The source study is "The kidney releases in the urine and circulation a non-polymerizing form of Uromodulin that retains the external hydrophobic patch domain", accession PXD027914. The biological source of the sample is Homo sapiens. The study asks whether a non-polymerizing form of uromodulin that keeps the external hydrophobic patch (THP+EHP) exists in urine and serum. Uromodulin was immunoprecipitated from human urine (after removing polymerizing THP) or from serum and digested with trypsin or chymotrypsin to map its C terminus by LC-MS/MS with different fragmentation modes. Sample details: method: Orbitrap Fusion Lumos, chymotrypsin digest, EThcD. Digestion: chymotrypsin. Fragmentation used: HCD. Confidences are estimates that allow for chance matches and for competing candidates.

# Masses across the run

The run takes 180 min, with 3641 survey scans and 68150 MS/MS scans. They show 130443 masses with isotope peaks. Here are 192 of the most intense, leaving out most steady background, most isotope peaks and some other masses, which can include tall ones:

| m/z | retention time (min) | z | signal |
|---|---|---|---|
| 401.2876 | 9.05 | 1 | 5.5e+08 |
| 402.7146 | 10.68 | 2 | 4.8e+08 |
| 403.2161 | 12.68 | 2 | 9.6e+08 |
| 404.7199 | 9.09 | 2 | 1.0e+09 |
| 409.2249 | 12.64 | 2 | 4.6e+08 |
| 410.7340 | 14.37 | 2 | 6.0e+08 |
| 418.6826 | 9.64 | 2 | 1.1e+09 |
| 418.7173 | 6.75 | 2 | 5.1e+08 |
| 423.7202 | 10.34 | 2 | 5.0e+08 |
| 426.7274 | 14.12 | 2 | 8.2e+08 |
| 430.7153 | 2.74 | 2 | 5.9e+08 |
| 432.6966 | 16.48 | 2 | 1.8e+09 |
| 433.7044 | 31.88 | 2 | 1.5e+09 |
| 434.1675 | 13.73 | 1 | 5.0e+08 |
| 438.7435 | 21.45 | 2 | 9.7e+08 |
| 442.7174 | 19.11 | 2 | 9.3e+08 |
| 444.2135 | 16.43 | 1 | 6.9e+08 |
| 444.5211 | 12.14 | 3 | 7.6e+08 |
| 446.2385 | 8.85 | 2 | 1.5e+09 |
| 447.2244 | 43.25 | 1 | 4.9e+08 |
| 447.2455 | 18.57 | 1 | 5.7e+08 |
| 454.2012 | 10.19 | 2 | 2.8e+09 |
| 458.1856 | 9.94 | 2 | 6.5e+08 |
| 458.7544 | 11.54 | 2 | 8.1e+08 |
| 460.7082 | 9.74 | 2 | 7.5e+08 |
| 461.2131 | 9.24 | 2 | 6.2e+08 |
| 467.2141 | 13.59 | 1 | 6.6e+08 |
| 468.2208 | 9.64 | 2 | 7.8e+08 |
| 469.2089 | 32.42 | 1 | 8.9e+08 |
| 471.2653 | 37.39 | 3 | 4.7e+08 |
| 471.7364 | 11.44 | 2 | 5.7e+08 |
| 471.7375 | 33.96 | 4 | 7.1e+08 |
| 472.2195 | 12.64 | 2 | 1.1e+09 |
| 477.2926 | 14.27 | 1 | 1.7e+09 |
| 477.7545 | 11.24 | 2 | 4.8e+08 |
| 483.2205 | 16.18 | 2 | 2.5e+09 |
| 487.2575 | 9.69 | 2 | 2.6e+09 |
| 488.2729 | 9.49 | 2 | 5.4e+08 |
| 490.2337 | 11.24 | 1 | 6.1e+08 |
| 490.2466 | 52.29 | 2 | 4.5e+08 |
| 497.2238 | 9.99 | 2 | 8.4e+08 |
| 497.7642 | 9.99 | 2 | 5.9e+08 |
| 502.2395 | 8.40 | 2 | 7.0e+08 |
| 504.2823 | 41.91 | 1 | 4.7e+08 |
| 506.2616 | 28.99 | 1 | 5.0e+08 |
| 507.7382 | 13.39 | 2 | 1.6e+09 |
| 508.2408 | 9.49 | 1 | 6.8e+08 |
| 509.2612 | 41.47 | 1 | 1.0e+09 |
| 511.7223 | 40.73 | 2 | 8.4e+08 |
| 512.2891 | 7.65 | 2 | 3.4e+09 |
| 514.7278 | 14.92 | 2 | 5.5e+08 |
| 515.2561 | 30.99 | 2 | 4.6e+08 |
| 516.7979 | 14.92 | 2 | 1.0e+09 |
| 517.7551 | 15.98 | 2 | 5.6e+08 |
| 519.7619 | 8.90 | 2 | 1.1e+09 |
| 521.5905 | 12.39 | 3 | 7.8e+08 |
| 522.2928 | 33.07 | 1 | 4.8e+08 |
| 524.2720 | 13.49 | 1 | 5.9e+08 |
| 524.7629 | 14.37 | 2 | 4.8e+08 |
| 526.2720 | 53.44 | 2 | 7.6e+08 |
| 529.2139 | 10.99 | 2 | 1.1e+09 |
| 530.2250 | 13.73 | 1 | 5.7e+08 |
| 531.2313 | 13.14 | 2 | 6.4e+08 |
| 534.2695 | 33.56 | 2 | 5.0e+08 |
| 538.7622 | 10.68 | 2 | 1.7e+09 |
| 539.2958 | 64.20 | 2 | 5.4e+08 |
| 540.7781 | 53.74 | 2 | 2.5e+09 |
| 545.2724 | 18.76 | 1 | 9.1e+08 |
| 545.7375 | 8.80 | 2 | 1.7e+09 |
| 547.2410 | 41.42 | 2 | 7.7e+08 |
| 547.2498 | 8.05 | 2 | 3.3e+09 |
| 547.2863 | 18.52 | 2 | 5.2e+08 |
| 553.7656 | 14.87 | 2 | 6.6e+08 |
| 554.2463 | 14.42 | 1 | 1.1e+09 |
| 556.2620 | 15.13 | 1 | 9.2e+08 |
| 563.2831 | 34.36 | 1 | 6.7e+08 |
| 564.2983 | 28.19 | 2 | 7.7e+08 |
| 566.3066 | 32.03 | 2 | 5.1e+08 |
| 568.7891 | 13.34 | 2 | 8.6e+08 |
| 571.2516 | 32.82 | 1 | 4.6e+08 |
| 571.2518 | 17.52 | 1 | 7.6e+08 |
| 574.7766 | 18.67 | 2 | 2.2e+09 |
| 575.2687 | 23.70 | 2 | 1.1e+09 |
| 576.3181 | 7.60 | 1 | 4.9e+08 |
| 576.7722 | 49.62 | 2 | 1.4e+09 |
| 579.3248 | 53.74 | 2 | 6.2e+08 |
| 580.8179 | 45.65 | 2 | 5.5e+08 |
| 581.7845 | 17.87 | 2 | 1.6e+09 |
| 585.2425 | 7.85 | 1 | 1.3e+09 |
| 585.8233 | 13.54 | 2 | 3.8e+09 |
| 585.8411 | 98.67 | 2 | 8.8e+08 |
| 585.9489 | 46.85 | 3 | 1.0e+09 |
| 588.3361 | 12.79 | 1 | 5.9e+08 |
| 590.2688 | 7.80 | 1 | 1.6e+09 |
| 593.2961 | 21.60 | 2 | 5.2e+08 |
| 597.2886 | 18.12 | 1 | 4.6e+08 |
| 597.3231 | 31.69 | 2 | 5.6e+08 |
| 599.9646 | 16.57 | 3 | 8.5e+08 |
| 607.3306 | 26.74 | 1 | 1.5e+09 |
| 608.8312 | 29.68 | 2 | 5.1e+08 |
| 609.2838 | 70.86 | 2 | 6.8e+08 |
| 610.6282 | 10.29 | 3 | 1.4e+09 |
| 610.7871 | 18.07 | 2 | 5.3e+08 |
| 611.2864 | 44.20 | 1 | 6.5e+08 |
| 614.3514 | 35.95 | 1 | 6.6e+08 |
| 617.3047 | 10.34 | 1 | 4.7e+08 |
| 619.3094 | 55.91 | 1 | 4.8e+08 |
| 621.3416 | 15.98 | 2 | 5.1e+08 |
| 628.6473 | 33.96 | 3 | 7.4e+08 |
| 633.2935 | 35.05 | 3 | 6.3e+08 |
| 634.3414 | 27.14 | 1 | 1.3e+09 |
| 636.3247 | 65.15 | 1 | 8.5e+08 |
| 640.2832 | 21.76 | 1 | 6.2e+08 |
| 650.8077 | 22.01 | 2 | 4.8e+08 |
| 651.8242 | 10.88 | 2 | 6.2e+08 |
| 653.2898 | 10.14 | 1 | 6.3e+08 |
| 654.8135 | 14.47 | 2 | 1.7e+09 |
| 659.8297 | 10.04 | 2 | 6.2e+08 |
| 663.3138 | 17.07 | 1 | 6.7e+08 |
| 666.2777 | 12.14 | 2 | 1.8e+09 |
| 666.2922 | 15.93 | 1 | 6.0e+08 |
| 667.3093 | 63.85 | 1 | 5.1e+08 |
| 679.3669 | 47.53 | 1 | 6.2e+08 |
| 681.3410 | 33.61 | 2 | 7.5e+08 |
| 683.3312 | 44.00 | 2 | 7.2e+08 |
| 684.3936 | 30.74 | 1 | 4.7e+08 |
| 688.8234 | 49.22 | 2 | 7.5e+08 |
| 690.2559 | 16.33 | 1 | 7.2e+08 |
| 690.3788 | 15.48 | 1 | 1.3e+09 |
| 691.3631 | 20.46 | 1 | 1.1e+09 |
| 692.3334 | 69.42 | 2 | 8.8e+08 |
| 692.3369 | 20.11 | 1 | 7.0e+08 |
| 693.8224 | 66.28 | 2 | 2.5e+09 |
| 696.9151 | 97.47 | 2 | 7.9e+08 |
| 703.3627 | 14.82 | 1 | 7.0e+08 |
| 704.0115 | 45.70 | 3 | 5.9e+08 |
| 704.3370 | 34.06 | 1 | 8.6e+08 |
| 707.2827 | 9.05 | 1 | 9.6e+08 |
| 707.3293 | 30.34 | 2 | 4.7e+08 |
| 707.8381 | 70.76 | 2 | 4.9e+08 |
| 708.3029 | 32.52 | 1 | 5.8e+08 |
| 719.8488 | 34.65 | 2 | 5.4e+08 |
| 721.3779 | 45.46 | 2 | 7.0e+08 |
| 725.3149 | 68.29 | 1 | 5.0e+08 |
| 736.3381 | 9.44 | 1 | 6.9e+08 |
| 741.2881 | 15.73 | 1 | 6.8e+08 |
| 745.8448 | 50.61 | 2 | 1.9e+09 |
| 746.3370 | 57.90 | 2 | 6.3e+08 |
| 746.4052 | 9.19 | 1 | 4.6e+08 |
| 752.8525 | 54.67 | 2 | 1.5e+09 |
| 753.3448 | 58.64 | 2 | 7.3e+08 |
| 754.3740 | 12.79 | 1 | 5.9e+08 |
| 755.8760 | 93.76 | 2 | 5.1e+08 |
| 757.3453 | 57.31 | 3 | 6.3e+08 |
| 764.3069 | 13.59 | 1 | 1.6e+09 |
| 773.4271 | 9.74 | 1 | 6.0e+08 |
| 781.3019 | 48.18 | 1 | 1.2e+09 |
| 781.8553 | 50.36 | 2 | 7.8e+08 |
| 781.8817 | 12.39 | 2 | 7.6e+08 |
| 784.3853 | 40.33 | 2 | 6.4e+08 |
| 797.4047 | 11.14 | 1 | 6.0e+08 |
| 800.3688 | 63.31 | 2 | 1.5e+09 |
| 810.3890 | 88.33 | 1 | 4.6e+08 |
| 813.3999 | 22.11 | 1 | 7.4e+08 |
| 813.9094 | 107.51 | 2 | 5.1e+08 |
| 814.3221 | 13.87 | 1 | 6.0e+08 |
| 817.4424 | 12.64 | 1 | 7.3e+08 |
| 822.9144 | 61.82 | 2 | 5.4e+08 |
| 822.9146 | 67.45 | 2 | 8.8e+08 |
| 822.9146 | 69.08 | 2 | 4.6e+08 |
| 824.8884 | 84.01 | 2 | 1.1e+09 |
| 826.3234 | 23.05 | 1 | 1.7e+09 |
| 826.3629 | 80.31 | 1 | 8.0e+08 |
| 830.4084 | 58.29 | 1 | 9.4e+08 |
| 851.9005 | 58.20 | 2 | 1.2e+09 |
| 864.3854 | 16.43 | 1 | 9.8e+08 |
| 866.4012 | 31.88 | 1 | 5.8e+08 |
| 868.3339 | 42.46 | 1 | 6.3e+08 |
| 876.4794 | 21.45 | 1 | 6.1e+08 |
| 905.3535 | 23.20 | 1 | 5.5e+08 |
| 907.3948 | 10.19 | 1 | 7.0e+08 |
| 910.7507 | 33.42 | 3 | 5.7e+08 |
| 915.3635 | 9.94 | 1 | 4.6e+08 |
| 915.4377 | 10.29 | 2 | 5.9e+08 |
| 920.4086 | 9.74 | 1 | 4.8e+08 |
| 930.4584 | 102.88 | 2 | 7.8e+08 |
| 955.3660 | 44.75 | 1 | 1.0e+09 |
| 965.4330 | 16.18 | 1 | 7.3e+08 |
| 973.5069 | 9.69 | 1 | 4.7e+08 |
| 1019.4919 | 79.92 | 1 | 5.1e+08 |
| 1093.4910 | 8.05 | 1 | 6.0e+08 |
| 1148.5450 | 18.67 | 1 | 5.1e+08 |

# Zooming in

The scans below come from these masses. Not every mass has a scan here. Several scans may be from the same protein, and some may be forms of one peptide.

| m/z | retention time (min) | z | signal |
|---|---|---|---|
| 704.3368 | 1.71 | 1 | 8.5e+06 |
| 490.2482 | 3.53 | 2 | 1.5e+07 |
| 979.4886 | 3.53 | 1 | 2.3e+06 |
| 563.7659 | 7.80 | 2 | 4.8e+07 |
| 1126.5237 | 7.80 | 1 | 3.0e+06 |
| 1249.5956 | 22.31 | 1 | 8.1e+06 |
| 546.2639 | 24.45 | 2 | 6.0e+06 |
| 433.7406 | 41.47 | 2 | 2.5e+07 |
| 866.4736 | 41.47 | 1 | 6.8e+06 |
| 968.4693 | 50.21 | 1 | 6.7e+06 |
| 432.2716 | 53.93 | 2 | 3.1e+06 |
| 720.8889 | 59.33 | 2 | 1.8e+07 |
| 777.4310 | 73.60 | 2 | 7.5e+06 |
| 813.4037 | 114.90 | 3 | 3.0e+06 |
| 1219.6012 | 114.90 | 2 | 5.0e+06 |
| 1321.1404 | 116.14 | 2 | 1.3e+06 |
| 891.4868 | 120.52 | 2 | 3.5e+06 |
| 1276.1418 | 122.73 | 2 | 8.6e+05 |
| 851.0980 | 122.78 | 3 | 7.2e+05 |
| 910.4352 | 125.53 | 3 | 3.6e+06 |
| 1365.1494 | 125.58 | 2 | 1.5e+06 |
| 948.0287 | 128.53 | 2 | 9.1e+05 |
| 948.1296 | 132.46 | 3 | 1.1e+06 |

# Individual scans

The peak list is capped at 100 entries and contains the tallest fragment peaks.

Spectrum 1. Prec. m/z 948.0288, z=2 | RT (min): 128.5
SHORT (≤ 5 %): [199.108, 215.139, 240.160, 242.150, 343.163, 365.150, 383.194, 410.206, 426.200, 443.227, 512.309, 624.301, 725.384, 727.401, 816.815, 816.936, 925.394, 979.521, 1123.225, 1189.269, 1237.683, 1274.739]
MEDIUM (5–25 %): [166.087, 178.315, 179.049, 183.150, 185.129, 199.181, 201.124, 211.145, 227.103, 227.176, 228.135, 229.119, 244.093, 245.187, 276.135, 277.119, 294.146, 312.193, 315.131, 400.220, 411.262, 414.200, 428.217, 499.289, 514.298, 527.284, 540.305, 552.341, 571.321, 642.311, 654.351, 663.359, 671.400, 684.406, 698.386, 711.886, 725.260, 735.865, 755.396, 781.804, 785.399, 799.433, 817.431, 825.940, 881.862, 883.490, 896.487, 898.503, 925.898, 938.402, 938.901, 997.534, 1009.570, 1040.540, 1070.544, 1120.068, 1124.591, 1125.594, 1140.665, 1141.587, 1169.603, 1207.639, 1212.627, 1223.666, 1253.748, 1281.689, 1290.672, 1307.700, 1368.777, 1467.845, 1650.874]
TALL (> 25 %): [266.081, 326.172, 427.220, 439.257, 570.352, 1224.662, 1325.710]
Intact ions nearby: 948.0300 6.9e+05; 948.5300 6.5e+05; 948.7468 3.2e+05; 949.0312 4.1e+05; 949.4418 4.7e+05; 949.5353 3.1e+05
Possible identities: {"LAGGEVDLKNQVTPLDIL": "99%"}
Annotation:
- 245.19: y2
- 570.35: y5
- 671.40: y6
- 1140.67: y10
- 1253.75: y11
- 1368.78: y12
- 1467.85: y13
- 185.13: b2
- 242.15: b3
- 428.22: b5
- 527.28: b6
- 642.31: b7
- 755.40: b8
- 883.49: b9
- 997.53: b10
- 1125.59: b11
- 1224.66: b12
- 1325.71: b13
- 663.36: b13^2
- 711.89: b14^2
- 1650.87: b16
- 825.94: b16^2
- 227.18: y2-H2O
- 552.34: y5-H2O
- 410.21: b5-H2O
- 624.30: b7-H2O
- 979.52: b10-H2O
- 1207.64: b12-NH3
- 1307.70: b13-H2O
- 654.35: b13-H2O^2
- 816.94: b16-H2O^2
- 817.43: b16-NH3^2
- 400.22: a5
- 499.29: a6
- 727.40: a8
- 183.15: PL-CO internal
- 199.11: TP internal
- 201.12: VT internal
- 211.15: PL internal
- 228.14: QV internal
- 229.12: EV internal
- 244.09: GGE internal
- 312.19: TPL internal
- 315.13: AGGE internal
- 326.17: PLD internal
- 343.16: GGEV internal
- 411.26: VTPL internal
- 427.22: TPLD internal
- 439.26: PLDI internal
- 443.23: NQVT internal

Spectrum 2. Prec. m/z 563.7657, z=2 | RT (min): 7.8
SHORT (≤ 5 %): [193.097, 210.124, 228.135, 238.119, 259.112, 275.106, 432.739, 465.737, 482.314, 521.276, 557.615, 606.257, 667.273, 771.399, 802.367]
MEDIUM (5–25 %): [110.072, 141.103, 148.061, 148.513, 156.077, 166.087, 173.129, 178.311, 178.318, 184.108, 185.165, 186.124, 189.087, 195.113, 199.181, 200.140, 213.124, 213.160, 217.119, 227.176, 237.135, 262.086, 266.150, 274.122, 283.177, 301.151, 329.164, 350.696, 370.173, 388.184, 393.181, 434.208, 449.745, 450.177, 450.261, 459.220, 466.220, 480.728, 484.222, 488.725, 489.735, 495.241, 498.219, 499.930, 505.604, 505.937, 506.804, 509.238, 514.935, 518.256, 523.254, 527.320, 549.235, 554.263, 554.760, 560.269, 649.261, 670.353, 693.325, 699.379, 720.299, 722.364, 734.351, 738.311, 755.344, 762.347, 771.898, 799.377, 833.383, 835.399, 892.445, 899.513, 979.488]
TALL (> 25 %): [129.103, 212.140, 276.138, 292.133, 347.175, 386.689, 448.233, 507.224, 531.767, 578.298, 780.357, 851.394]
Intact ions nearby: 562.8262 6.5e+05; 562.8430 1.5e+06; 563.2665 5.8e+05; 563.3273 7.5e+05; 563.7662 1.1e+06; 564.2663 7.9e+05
Possible identities: {"M(+15.99)KASDGKTC(+57.02)L": "99%"}
Annotation:
- 292.13: y2
- 393.18: y3
- 521.28: y4
- 578.30: y5
- 693.33: y6
- 780.36: y7
- 851.39: y8
- 979.49: y9
- 276.14: b2
- 347.18: b3
- 434.21: b4
- 549.24: b5
- 606.26: b6
- 734.35: b7
- 835.40: b8
- 498.22: b9^2
- 274.12: y2-H2O
- 762.35: y7-H2O
- 833.38: y8-H2O
- 212.14: b2-CH4SO
- 259.11: b2-NH3
- 283.18: b3-CH4SO
- 329.16: b3-H2O
- 670.35: b7-CH4SO
- 771.40: b8-CH4SO
- 531.77: precursor-CH4SO^2
- 554.76: precursor-H2O^2
- 301.15: DGK internal
- 388.18: SDGK internal

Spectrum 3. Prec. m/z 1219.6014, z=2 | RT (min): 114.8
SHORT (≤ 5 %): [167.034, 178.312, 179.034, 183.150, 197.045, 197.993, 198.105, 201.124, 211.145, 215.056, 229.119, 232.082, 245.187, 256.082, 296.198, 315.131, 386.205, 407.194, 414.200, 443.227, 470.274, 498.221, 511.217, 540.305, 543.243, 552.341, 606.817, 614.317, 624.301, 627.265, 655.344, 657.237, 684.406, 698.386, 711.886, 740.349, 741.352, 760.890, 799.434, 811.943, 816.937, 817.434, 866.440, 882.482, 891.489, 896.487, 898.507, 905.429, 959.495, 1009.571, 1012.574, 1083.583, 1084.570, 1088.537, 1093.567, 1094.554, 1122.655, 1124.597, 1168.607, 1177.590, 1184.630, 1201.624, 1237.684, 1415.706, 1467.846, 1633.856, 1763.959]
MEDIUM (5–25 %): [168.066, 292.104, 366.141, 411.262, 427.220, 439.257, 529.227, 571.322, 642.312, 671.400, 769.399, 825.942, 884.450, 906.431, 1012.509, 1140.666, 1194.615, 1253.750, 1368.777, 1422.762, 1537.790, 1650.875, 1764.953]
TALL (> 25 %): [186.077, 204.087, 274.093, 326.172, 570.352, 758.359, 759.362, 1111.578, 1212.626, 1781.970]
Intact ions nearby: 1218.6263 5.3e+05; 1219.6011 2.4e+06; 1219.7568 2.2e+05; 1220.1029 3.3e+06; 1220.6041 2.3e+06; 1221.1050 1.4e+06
Possible identities: {"AGGEVDLKNQVT(+656.23)PLDIL": "90%"}
Annotation:
- 245.19: y2
- 570.35: y5
- 671.40: y6
- 1012.57: y9
- 1140.67: y10
- 1253.75: y11
- 1368.78: y12
- 1467.85: y13
- 315.13: b4
- 414.20: b5
- 529.23: b6
- 642.31: b7
- 884.45: b9
- 1012.51: b10
- 1111.58: b11
- 1212.63: b12
- 606.82: b12^2
- 655.34: b13^2
- 1422.76: b14
- 711.89: b14^2
- 1537.79: b15
- 769.40: b15^2
- 1650.88: b16
- 825.94: b16^2
- 552.34: y5-H2O
- 1122.66: y10-H2O
- 511.22: b6-H2O
- 624.30: b7-H2O
- 866.44: b9-H2O
- 1093.57: b11-H2O
- 1094.55: b11-NH3
- 1194.62: b12-H2O
- 760.89: b15-NH3^2
- 1633.86: b16-NH3
- 816.94: b16-H2O^2
- 817.43: b16-NH3^2
- 386.21: a5
- 614.32: a7
- 1083.58: a11
- 1184.63: a12
- 168.07: HexNAc-2H2O
- 186.08: HexNAc-H2O
- 204.09: HexNAc
- 274.09: NeuAc-H2O
- 292.10: NeuAc
- 366.14: HexHexNAc
- 657.24: HexHexNAcNeuAc
- 891.49: Y0^2
- 1781.97: Y0
- 183.15: PL-CO internal
- 201.12: VT internal
- 211.15: PL internal
- 229.12: EV internal
- 326.17: PLD internal
- 411.26: VTPL internal
- 427.22: TPLD internal
- 439.26: PLDI internal
- 443.23: NQVT internal
- 470.27: KNQV internal

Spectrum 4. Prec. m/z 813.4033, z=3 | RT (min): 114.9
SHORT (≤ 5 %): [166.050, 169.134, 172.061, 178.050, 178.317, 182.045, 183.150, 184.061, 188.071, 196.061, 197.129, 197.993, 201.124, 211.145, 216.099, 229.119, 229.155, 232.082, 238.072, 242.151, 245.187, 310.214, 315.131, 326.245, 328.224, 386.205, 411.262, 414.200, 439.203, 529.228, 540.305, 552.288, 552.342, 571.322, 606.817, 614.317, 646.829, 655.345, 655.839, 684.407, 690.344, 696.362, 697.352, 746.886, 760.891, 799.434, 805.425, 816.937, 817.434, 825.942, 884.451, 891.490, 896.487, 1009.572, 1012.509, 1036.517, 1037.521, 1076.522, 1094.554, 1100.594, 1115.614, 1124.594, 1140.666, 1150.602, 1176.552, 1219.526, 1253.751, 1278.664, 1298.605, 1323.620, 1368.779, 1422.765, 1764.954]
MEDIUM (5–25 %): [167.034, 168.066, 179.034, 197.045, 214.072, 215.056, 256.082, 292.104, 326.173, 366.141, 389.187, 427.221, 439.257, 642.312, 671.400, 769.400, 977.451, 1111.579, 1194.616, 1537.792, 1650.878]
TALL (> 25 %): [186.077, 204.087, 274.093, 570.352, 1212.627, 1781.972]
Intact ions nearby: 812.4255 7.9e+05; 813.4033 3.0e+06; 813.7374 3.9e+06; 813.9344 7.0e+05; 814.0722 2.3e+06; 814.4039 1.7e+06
Possible identities: {"AGGEVDLKNQVT(+656.23)PLDIL": "90%"}
Annotation:
- 245.19: y2
- 570.35: y5
- 671.40: y6
- 1140.67: y10
- 1253.75: y11
- 1368.78: y12
- 315.13: b4
- 414.20: b5
- 529.23: b6
- 642.31: b7
- 884.45: b9
- 1012.51: b10
- 1111.58: b11
- 1212.63: b12
- 606.82: b12^2
- 655.35: b13^2
- 1422.77: b14
- 1537.79: b15
- 769.40: b15^2
- 1650.88: b16
- 825.94: b16^2
- 552.34: y5-H2O
- 1094.55: b11-NH3
- 1194.62: b12-H2O
- 646.83: b13-NH3^2
- 760.89: b15-NH3^2
- 816.94: b16-H2O^2
- 817.43: b16-NH3^2
- 386.21: a5
- 614.32: a7
- 168.07: HexNAc-2H2O
- 186.08: HexNAc-H2O
- 204.09: HexNAc
- 274.09: NeuAc-H2O
- 292.10: NeuAc
- 366.14: HexHexNAc
- 891.49: Y0^2
- 1781.97: Y0
- 183.15: PL-CO internal
- 201.12: VT internal
- 211.15: PL internal
- 229.12: EV internal
- 326.17: PLD internal
- 411.26: VTPL internal
- 427.22: TPLD internal
- 439.26: PLDI internal

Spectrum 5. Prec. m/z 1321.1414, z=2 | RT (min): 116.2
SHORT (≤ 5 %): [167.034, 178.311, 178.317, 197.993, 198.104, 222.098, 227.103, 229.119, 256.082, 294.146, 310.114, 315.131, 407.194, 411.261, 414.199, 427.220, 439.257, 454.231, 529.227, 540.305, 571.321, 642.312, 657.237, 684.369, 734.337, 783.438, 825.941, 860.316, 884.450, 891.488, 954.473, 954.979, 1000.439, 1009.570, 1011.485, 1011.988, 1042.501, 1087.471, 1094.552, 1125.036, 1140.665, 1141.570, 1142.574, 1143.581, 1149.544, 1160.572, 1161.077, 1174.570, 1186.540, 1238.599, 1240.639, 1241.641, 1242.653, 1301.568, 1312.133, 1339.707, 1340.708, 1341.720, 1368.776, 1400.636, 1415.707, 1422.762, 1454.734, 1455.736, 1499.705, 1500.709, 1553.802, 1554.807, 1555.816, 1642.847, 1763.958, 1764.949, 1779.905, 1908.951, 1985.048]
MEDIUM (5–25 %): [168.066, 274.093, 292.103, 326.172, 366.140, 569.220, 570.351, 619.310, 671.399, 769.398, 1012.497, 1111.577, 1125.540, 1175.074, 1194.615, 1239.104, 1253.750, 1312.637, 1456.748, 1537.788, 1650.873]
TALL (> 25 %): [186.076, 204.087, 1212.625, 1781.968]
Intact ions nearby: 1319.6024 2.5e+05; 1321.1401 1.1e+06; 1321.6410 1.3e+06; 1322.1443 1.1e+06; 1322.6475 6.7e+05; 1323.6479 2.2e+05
Possible identities: {"AGGEVDLKNQVT(+859.31)PLDIL": "90%"}
Annotation:
- 570.35: y5
- 671.40: y6
- 1140.67: y10
- 1253.75: y11
- 1368.78: y12
- 315.13: b4
- 414.20: b5
- 529.23: b6
- 642.31: b7
- 884.45: b9
- 1111.58: b11
- 1212.63: b12
- 1422.76: b14
- 1537.79: b15
- 769.40: b15^2
- 1650.87: b16
- 825.94: b16^2
- 1094.55: b11-NH3
- 1194.62: b12-H2O
- 168.07: HexNAc-2H2O
- 186.08: HexNAc-H2O
- 204.09: HexNAc
- 274.09: NeuAc-H2O
- 292.10: NeuAc
- 366.14: HexHexNAc
- 657.24: HexHexNAcNeuAc
- 891.49: Y0^2
- 1781.97: Y0
- 1985.05: Y1
- 229.12: EV internal
- 326.17: PLD internal
- 411.26: VTPL internal
- 427.22: TPLD internal
- 439.26: PLDI internal

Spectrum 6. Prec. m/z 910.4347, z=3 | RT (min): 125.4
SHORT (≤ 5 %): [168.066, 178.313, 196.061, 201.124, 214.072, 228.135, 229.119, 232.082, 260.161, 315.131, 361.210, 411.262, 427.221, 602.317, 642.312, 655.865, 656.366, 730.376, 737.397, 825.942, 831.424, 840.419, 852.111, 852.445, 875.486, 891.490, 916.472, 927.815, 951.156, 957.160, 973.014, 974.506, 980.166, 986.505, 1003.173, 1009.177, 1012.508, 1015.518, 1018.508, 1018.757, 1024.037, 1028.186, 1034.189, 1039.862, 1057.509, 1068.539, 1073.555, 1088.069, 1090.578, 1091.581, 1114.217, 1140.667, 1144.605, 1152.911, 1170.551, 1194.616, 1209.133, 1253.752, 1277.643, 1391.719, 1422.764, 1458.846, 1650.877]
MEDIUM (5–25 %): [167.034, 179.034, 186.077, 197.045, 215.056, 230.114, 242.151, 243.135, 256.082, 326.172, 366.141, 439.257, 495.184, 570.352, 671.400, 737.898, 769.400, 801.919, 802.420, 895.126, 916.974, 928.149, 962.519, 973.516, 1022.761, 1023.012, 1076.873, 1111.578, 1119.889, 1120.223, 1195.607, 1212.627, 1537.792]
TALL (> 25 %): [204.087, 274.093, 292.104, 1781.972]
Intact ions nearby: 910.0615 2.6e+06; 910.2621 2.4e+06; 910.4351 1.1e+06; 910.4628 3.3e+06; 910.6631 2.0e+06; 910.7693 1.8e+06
Possible identities: {"AGGEVDLKNQVT(+947.32)PLDIL": "90%"}
Annotation:
- 570.35: y5
- 671.40: y6
- 1140.67: y10
- 1253.75: y11
- 315.13: b4
- 642.31: b7
- 1012.51: b10
- 1111.58: b11
- 1212.63: b12
- 1422.76: b14
- 1537.79: b15
- 769.40: b15^2
- 1650.88: b16
- 825.94: b16^2
- 1194.62: b12-H2O
- 1195.61: b12-NH3
- 168.07: HexNAc-2H2O
- 186.08: HexNAc-H2O
- 204.09: HexNAc
- 274.09: NeuAc-H2O
- 292.10: NeuAc
- 366.14: HexHexNAc
- 891.49: Y0^2
- 1781.97: Y0
- 201.12: VT internal
- 228.14: QV internal
- 229.12: EV internal
- 326.17: PLD internal
- 411.26: VTPL internal
- 427.22: TPLD internal
- 439.26: PLDI internal

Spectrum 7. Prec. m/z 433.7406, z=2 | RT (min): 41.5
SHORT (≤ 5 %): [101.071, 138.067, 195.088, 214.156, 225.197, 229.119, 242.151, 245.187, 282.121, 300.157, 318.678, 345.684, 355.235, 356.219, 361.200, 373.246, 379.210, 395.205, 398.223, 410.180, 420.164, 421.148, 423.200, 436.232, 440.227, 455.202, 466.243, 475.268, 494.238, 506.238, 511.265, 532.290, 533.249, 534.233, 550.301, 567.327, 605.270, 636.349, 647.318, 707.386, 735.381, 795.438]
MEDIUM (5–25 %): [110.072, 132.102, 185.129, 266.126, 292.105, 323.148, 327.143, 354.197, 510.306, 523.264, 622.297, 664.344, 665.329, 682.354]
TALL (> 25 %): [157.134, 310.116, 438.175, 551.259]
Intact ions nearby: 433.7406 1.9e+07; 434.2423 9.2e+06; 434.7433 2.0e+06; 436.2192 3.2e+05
Possible identities: {"ALDGHQLL": "99%"}
Annotation:
- 132.10: y1
- 245.19: y2
- 373.25: y3
- 510.31: y4
- 567.33: y5
- 682.35: y6
- 795.44: y7
- 398.22: y7^2
- 185.13: b2
- 300.16: b3
- 494.24: b5
- 622.30: b6
- 735.38: b7
- 355.24: y3-H2O
- 356.22: y3-NH3
- 550.30: y5-NH3
- 664.34: y6-H2O
- 665.33: y6-NH3
- 605.27: b6-NH3
- 157.13: a2
- 466.24: a5
- 707.39: a7
- 195.09: GH internal
- 214.16: QL-CO internal
- 229.12: LD internal
- 242.15: QL internal
- 266.13: HQ internal
- 310.12: DGH internal
- 323.15: GHQ internal
- 379.21: HQL internal
- 423.20: LDGH internal
- 436.23: GHQL internal
- 438.18: DGHQ internal
- 101.07: immonium Q
- 110.07: immonium H

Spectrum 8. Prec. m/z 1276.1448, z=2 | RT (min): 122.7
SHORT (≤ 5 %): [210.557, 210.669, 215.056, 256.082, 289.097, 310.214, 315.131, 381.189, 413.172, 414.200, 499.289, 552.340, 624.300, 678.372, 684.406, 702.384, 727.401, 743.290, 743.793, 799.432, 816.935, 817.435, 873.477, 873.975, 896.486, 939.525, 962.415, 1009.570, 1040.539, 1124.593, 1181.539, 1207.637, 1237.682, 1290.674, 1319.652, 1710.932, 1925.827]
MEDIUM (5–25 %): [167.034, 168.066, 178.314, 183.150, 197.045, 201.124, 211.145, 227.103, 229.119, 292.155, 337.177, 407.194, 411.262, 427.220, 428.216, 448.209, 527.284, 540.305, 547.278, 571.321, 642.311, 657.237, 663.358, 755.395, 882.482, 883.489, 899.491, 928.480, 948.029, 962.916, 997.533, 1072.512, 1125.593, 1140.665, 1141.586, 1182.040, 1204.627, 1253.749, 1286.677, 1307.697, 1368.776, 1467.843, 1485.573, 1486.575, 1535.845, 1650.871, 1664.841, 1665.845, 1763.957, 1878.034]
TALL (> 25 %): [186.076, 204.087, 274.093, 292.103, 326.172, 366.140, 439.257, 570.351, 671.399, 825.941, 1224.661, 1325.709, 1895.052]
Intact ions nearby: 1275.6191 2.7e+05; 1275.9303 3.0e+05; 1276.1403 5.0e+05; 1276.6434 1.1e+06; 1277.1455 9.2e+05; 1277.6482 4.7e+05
Possible identities: {"LAGGEVDLKNQVT(+656.23)PLDIL": "90%"}
Annotation:
- 570.35: y5
- 671.40: y6
- 1140.67: y10
- 1253.75: y11
- 1368.78: y12
- 1467.84: y13
- 1710.93: y16
- 428.22: b5
- 527.28: b6
- 642.31: b7
- 755.40: b8
- 883.49: b9
- 997.53: b10
- 1125.59: b11
- 1224.66: b12
- 1325.71: b13
- 663.36: b13^2
- 1535.85: b15
- 1650.87: b16
- 825.94: b16^2
- 1763.96: b17
- 882.48: b17^2
- 552.34: y5-H2O
- 624.30: b7-H2O
- 1207.64: b12-NH3
- 1307.70: b13-H2O
- 816.94: b16-H2O^2
- 817.44: b16-NH3^2
- 873.48: b17-H2O^2
- 873.98: b17-NH3^2
- 499.29: a6
- 727.40: a8
- 168.07: HexNAc-2H2O
- 186.08: HexNAc-H2O
- 204.09: HexNAc
- 274.09: NeuAc-H2O
- 292.10: NeuAc
- 366.14: HexHexNAc
- 657.24: HexHexNAcNeuAc
- 948.03: Y0^2
- 1895.05: Y0
- 183.15: PL-CO internal
- 201.12: VT internal
- 211.15: PL internal
- 229.12: EV internal
- 315.13: AGGE internal
- 326.17: PLD internal
- 411.26: VTPL internal
- 427.22: TPLD internal
- 439.26: PLDI internal

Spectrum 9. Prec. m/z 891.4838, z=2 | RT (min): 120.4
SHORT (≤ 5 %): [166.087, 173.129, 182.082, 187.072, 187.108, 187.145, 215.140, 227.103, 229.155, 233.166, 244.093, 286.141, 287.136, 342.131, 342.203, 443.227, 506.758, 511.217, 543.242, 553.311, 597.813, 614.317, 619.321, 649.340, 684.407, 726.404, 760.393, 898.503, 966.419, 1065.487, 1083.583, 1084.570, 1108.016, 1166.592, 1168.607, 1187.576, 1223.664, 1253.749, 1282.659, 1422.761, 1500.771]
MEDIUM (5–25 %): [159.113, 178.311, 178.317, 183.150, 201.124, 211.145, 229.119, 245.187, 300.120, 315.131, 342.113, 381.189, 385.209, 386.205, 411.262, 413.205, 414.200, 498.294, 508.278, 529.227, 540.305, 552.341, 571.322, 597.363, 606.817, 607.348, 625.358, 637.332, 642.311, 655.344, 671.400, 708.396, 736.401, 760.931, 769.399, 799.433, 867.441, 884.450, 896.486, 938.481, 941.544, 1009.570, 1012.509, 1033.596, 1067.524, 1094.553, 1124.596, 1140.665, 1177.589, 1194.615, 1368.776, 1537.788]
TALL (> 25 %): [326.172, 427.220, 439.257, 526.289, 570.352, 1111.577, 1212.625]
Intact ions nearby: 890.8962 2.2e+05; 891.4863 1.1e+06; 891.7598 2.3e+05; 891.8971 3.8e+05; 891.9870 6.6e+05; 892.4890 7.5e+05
Against scan 1, this peptide measures about 113.09 Da lighter. Recurring here: that scan's y2, y5, y6, y10, y11 and y12. Shifted by that mass: that scan's b5 to 315.13 (b4 here), b6 to 414.20 (b5 here), b7 to 529.23 (b6 here), b8 to 642.31 (b7 here), b10 to 884.45 (b9 here).
Possible identities: {"AGGEVDLKNQVTPLDIL": "99%"}
Annotation:
- 245.19: y2
- 570.35: y5
- 671.40: y6
- 1140.67: y10
- 1253.75: y11
- 1368.78: y12
- 315.13: b4
- 414.20: b5
- 529.23: b6
- 642.31: b7
- 884.45: b9
- 1012.51: b10
- 506.76: b10^2
- 1111.58: b11
- 1212.63: b12
- 606.82: b12^2
- 655.34: b13^2
- 1422.76: b14
- 1537.79: b15
- 769.40: b15^2
- 342.20: y3-H2O
- 552.34: y5-H2O
- 511.22: b6-H2O
- 1094.55: b11-NH3
- 1194.62: b12-H2O
- 597.81: b12-H2O^2
- 760.39: b15-H2O^2
- 287.14: a4
- 386.21: a5
- 614.32: a7
- 1083.58: a11
- 244.09: GGE internal
- 286.14: GEV internal
- 326.17: PLD internal
- 411.26: VTPL internal
- 427.22: TPLD internal
- 439.26: PLDI internal
- 443.23: NQVT internal

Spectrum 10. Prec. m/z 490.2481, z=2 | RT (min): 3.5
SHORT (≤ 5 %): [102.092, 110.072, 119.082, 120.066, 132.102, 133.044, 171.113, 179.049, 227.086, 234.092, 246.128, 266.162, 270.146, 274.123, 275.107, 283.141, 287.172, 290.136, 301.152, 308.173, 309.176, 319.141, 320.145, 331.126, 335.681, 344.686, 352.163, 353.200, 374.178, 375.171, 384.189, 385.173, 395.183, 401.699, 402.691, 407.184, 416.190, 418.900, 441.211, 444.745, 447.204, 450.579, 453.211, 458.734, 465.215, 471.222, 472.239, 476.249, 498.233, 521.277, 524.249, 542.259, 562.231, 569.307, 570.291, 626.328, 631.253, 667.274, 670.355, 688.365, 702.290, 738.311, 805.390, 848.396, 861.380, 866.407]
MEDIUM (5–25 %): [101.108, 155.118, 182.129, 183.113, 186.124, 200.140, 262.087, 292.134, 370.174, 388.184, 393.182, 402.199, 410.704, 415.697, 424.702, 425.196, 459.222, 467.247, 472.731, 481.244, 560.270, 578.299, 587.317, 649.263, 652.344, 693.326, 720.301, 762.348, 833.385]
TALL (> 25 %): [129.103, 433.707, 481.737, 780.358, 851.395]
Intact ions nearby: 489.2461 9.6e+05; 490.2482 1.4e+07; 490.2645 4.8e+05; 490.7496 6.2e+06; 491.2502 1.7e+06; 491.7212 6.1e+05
Against scan 2, this peptide measures about 147.04 Da lighter. The peaks in common include that scan's y2, y3, y4, y5, y6, y7 and y8. Shifted by that mass: that scan's b3 to 200.14 (b2 here), b4 to 287.17 (b3 here), b5 to 402.20 (b4 here), b6 to 459.22 (b5 here), b7 to 587.32 (b6 here).
Possible identities: {"KASDGKTC(+57.02)L": "99%"}
Annotation:
- 132.10: y1
- 292.13: y2
- 393.18: y3
- 521.28: y4
- 578.30: y5
- 693.33: y6
- 780.36: y7
- 851.40: y8
- 200.14: b2
- 287.17: b3
- 402.20: b4
- 459.22: b5
- 587.32: b6
- 688.37: b7
- 344.69: b7^2
- 848.40: b8
- 424.70: b8^2
- 274.12: y2-H2O
- 375.17: y3-H2O
- 762.35: y7-H2O
- 833.39: y8-H2O
- 182.13: b2-H2O
- 183.11: b2-NH3
- 270.15: b3-NH3
- 384.19: b4-H2O
- 385.17: b4-NH3
- 441.21: b5-H2O
- 569.31: b6-H2O
- 570.29: b6-NH3
- 670.36: b7-H2O
- 335.68: b7-H2O^2
- 415.70: b8-H2O^2
- 416.19: b8-NH3^2
- 101.11: a1
- 481.24: precursor-H2O^2
- 481.74: precursor-NH3^2
- 186.12: GK internal
- 234.09: TC(+57.02)-CO internal
- 262.09: TC(+57.02) internal
- 301.15: DGK internal
- 331.13: ASDG internal
- 388.18: SDGK internal
- 447.20: GKTC(+57.02) internal
- 133.04: immonium C(cam)

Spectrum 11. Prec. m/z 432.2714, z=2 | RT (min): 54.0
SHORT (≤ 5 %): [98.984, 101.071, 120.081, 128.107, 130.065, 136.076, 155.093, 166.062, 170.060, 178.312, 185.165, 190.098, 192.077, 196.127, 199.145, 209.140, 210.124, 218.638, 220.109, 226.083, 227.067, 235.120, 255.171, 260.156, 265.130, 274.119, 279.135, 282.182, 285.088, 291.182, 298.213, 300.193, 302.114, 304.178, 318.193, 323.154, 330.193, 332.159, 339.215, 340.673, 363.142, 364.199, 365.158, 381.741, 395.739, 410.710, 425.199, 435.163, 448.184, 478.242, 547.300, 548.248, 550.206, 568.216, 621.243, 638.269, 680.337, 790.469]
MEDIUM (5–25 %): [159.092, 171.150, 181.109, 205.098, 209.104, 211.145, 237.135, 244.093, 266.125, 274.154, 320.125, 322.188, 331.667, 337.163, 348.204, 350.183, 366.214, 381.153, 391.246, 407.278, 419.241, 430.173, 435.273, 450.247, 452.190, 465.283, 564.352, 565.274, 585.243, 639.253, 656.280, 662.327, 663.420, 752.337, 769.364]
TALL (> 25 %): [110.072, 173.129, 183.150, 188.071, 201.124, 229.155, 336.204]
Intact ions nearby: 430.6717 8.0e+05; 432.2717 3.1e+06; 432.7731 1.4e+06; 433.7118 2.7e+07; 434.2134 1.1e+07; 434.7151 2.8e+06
Possible identities: {"SLVVVHPL": "99%"}
Annotation:
- 229.16: y2
- 366.21: y3
- 465.28: y4
- 564.35: y5
- 663.42: y6
- 201.12: b2
- 300.19: b3
- 211.15: y2-H2O
- 348.20: y3-H2O
- 282.18: b3-H2O
- 173.13: a2
- 298.21: VVV internal
- 336.20: VVH internal
- 435.27: VVVH internal
- 110.07: immonium H

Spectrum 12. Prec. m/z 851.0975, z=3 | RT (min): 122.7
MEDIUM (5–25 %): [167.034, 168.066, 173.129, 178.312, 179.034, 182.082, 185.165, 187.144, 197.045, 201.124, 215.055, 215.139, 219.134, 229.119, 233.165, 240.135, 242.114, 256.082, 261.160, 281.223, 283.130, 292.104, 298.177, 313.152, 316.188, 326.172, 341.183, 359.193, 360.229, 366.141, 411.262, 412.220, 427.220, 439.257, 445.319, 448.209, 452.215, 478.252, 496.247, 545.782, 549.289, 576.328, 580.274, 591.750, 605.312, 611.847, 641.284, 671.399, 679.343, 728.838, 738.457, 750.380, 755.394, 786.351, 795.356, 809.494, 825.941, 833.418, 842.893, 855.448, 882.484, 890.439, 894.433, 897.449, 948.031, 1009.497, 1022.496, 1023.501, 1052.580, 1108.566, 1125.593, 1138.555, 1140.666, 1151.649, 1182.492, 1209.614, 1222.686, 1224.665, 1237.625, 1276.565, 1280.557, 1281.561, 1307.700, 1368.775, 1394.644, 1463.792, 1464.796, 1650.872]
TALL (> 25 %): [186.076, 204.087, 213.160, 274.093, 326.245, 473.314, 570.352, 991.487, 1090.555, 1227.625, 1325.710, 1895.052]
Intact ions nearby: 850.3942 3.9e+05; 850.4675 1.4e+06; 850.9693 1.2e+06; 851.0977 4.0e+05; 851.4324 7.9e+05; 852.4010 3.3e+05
Possible identities: {"LAGGEVDLKNQVT(+656.23)PLDIL": "90%"}
Annotation:
- 570.35: y5
- 671.40: y6
- 1140.67: y10
- 1368.78: y12
- 755.39: b8
- 1125.59: b11
- 1224.67: b12
- 1325.71: b13
- 1650.87: b16
- 825.94: b16^2
- 882.48: b17^2
- 1108.57: b11-NH3
- 1307.70: b13-H2O
- 168.07: HexNAc-2H2O
- 186.08: HexNAc-H2O
- 204.09: HexNAc
- 274.09: NeuAc-H2O
- 292.10: NeuAc
- 366.14: HexHexNAc
- 948.03: Y0^2
- 1895.05: Y0
- 298.18: VTP internal
- 326.17: PLD internal
- 411.26: VTPL internal
- 427.22: TPLD internal
- 439.26: PLDI internal

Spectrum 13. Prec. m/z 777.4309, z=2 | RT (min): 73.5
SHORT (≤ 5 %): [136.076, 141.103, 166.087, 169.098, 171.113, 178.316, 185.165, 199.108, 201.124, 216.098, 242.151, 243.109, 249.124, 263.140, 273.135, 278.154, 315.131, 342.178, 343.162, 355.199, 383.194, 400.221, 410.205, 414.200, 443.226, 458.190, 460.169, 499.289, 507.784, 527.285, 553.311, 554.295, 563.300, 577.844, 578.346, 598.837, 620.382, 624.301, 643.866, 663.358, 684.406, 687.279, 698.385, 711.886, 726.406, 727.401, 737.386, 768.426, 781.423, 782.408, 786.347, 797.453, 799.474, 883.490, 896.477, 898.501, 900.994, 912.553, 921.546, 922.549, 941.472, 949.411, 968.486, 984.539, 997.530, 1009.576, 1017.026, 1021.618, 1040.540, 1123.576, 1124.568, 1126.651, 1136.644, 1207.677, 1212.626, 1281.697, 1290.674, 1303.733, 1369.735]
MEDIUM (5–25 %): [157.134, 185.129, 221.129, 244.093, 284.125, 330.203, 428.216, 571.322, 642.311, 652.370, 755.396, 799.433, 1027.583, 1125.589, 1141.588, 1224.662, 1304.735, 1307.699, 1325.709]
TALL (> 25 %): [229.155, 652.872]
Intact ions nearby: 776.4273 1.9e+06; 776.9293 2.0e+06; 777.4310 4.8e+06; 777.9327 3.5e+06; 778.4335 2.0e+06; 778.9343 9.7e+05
Relative to scan 1, this peptide measures about 341.20 Da lighter. The peaks in common include that scan's b8, b9, b10, b11, b12, b13, b13^2 and b14^2. Shifted by that mass: that scan's y5 to 229.16 (y2 here), y6 to 330.20 (y3 here), y10 to 799.47 (y7 here), y11 to 912.55 (y8 here), y12 to 1027.58 (y9 here).
Possible identities: {"LAGGEVDLKNQVTPL": "99%"}
Annotation:
- 229.16: y2
- 330.20: y3
- 799.47: y7
- 912.55: y8
- 1027.58: y9
- 1126.65: y10
- 1369.74: y13
- 185.13: b2
- 242.15: b3
- 428.22: b5
- 527.29: b6
- 642.31: b7
- 755.40: b8
- 883.49: b9
- 997.53: b10
- 1125.59: b11
- 563.30: b11^2
- 1224.66: b12
- 1325.71: b13
- 663.36: b13^2
- 711.89: b14^2
- 1009.58: y9-H2O
- 410.21: b5-H2O
- 624.30: b7-H2O
- 737.39: b8-H2O
- 554.30: b11-H2O^2
- 1307.70: b13-H2O
- 157.13: a2
- 400.22: a5
- 499.29: a6
- 727.40: a8
- 768.43: precursor-H2O^2
- 171.11: TP-CO internal
- 199.11: TP internal
- 201.12: VT internal
- 243.11: NQ internal
- 244.09: GGE internal
- 315.13: AGGE internal
- 342.18: NQV internal
- 343.16: GGEV internal
- 443.23: NQVT internal

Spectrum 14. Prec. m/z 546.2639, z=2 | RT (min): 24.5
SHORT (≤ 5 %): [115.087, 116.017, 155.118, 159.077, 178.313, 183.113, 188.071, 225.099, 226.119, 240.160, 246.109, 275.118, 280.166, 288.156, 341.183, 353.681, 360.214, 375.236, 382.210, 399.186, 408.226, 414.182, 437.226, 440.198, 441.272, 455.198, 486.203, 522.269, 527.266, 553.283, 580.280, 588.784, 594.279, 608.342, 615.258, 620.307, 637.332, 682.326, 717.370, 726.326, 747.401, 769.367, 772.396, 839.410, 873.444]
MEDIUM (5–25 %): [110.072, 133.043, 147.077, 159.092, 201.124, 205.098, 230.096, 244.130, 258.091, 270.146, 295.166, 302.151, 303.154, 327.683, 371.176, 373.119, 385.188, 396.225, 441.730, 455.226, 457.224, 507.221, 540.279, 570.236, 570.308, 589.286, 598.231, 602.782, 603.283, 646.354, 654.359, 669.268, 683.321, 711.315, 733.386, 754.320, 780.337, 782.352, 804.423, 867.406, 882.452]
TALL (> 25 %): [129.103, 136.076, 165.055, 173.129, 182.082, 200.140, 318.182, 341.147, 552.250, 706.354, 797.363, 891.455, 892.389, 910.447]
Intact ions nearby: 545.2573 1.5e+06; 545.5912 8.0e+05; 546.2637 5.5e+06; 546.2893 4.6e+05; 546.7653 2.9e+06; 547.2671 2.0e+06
Possible identities: {"AKPGADPC(+57.02)LY": "90%"}
Annotation:
- 182.08: y1
- 295.17: y2
- 455.20: y3
- 552.25: y4
- 892.39: y8
- 200.14: b2
- 540.28: b6
- 637.33: b7
- 797.36: b8
- 399.19: b8^2
- 910.45: b9
- 183.11: b2-NH3
- 280.17: b3-NH3
- 408.23: b5-NH3
- 522.27: b6-H2O
- 620.31: b7-NH3
- 780.34: b8-NH3
- 769.37: a8
- 882.45: a9
- 226.12: PGA internal
- 341.15: PGAD internal
- 371.18: PC(+57.02)L internal
- 373.12: DPC(+57.02) internal
- 486.20: DPC(+57.02)L internal
- 598.23: PGADPC(+57.02) internal
- 133.04: immonium C(cam)
- 136.08: immonium Y

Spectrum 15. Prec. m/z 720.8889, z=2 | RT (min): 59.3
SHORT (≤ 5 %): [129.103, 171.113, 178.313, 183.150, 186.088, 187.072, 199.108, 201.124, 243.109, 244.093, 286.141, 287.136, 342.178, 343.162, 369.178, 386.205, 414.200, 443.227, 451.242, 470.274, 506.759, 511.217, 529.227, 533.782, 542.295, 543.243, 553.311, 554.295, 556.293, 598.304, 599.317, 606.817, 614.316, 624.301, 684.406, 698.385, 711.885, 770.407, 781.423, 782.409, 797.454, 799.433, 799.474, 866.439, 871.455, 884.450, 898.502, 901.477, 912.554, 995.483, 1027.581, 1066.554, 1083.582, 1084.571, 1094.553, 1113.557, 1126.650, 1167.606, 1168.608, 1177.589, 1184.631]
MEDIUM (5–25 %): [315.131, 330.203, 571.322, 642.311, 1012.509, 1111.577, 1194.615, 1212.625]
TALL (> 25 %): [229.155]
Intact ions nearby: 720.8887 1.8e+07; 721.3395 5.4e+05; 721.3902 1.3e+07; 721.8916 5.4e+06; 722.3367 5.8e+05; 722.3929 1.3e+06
Relative to scan 13, the neutral mass is about 113.08 Da lighter. The peaks in common include scan 13's y2, y3, y7, y8, y9 and y10. Moved by the same mass: that scan's b5 to 315.13 (b4 here), b6 to 414.20 (b5 here), b7 to 529.23 (b6 here), b8 to 642.31 (b7 here), b9 to 770.41 (b8 here).
Possible identities: {"AGGEVDLKNQVTPL": "99%"}
Annotation:
- 229.16: y2
- 330.20: y3
- 799.47: y7
- 912.55: y8
- 1027.58: y9
- 1126.65: y10
- 186.09: b3
- 315.13: b4
- 414.20: b5
- 529.23: b6
- 642.31: b7
- 770.41: b8
- 884.45: b9
- 1012.51: b10
- 506.76: b10^2
- 1111.58: b11
- 556.29: b11^2
- 1212.63: b12
- 606.82: b12^2
- 511.22: b6-H2O
- 624.30: b7-H2O
- 866.44: b9-H2O
- 995.48: b10-NH3
- 1094.55: b11-NH3
- 1194.62: b12-H2O
- 598.30: b12-NH3^2
- 287.14: a4
- 386.21: a5
- 614.32: a7
- 1083.58: a11
- 1184.63: a12
- 711.89: precursor-H2O^2
- 171.11: TP-CO internal
- 187.07: GE internal
- 199.11: TP internal
- 201.12: VT internal
- 243.11: NQ internal
- 244.09: GGE internal
- 286.14: GEV internal
- 342.18: NQV internal
- 343.16: GGEV internal
- 443.23: NQVT internal
- 470.27: KNQV internal

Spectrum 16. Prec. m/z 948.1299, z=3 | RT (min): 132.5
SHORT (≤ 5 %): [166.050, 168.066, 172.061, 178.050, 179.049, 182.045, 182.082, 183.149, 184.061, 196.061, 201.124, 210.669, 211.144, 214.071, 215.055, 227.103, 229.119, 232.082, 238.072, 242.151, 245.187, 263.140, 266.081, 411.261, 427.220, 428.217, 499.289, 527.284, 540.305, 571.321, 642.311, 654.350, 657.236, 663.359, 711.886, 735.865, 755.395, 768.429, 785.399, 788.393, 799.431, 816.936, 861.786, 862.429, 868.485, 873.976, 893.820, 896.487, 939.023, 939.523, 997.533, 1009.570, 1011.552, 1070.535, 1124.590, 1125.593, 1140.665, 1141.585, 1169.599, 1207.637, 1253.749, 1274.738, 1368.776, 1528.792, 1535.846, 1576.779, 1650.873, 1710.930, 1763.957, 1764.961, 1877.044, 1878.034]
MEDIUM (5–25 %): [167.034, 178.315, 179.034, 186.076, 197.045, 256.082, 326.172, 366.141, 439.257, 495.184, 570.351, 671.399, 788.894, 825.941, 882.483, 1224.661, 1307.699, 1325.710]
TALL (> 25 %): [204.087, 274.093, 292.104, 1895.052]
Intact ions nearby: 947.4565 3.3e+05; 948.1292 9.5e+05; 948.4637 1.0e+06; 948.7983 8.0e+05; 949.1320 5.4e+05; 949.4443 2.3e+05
Possible identities: {"LAGGEVDLKNQVT(+947.32)PLDIL": "90%"}
Annotation:
- 245.19: y2
- 570.35: y5
- 671.40: y6
- 1140.67: y10
- 1253.75: y11
- 1368.78: y12
- 1710.93: y16
- 242.15: b3
- 428.22: b5
- 527.28: b6
- 642.31: b7
- 755.40: b8
- 997.53: b10
- 1125.59: b11
- 1224.66: b12
- 1325.71: b13
- 663.36: b13^2
- 711.89: b14^2
- 1535.85: b15
- 768.43: b15^2
- 1650.87: b16
- 825.94: b16^2
- 1763.96: b17
- 882.48: b17^2
- 1207.64: b12-NH3
- 1307.70: b13-H2O
- 654.35: b13-H2O^2
- 816.94: b16-H2O^2
- 873.98: b17-NH3^2
- 499.29: a6
- 168.07: HexNAc-2H2O
- 186.08: HexNAc-H2O
- 204.09: HexNAc
- 274.09: NeuAc-H2O
- 292.10: NeuAc
- 366.14: HexHexNAc
- 657.24: HexHexNAcNeuAc
- 1895.05: Y0
- 183.15: PL-CO internal
- 201.12: VT internal
- 211.14: PL internal
- 229.12: EV internal
- 326.17: PLD internal
- 411.26: VTPL internal
- 427.22: TPLD internal
- 439.26: PLDI internal
- 1764.96: b17 M+1

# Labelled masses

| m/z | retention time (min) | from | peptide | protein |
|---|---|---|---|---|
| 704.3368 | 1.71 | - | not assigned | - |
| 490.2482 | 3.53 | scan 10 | KASDGKTC(+57.02)L | EGF |
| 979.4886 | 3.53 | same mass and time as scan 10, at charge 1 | KASDGKTC(+57.02)L | EGF |
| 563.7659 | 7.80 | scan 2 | M(+15.99)KASDGKTC(+57.02)L | EGF |
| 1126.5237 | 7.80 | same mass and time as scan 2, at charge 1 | M(+15.99)KASDGKTC(+57.02)L | EGF |
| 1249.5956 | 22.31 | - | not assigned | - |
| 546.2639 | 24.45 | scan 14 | AKPGADPC(+57.02)LY | EGF |
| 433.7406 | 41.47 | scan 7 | ALDGHQLL | EGF |
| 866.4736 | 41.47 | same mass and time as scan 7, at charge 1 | ALDGHQLL | EGF |
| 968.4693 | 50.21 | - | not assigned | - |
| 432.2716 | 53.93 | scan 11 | SLVVVHPL | EGF |
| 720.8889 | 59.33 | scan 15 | AGGEVDLKNQVTPL | EGF |
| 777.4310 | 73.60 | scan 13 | LAGGEVDLKNQVTPL | EGF |
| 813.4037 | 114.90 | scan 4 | AGGEVDLKNQVT(+656.23)PLDIL | EGF |
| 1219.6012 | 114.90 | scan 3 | AGGEVDLKNQVT(+656.23)PLDIL | EGF |
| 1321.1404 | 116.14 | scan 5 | AGGEVDLKNQVT(+859.31)PLDIL | EGF |
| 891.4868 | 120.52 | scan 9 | AGGEVDLKNQVTPLDIL | EGF |
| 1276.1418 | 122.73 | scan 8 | LAGGEVDLKNQVT(+656.23)PLDIL | EGF |
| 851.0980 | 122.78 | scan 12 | LAGGEVDLKNQVT(+656.23)PLDIL | EGF |
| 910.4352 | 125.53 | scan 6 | AGGEVDLKNQVT(+947.32)PLDIL | EGF |
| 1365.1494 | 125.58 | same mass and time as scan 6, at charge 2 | AGGEVDLKNQVT(+947.32)PLDIL | EGF |
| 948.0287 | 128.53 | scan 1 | LAGGEVDLKNQVTPLDIL | EGF |
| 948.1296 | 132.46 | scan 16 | LAGGEVDLKNQVT(+947.32)PLDIL | EGF |

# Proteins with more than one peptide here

- Scans 1, 2, 3, 4, 5, 6, 7, 8, 9, 10, 11, 12, 13, 14, 15 and 16: 9 peptides of Pro-epidermal growth factor (EGF, P01133). These scans cover residues 730-747 and 772-806 of its 1207 residues.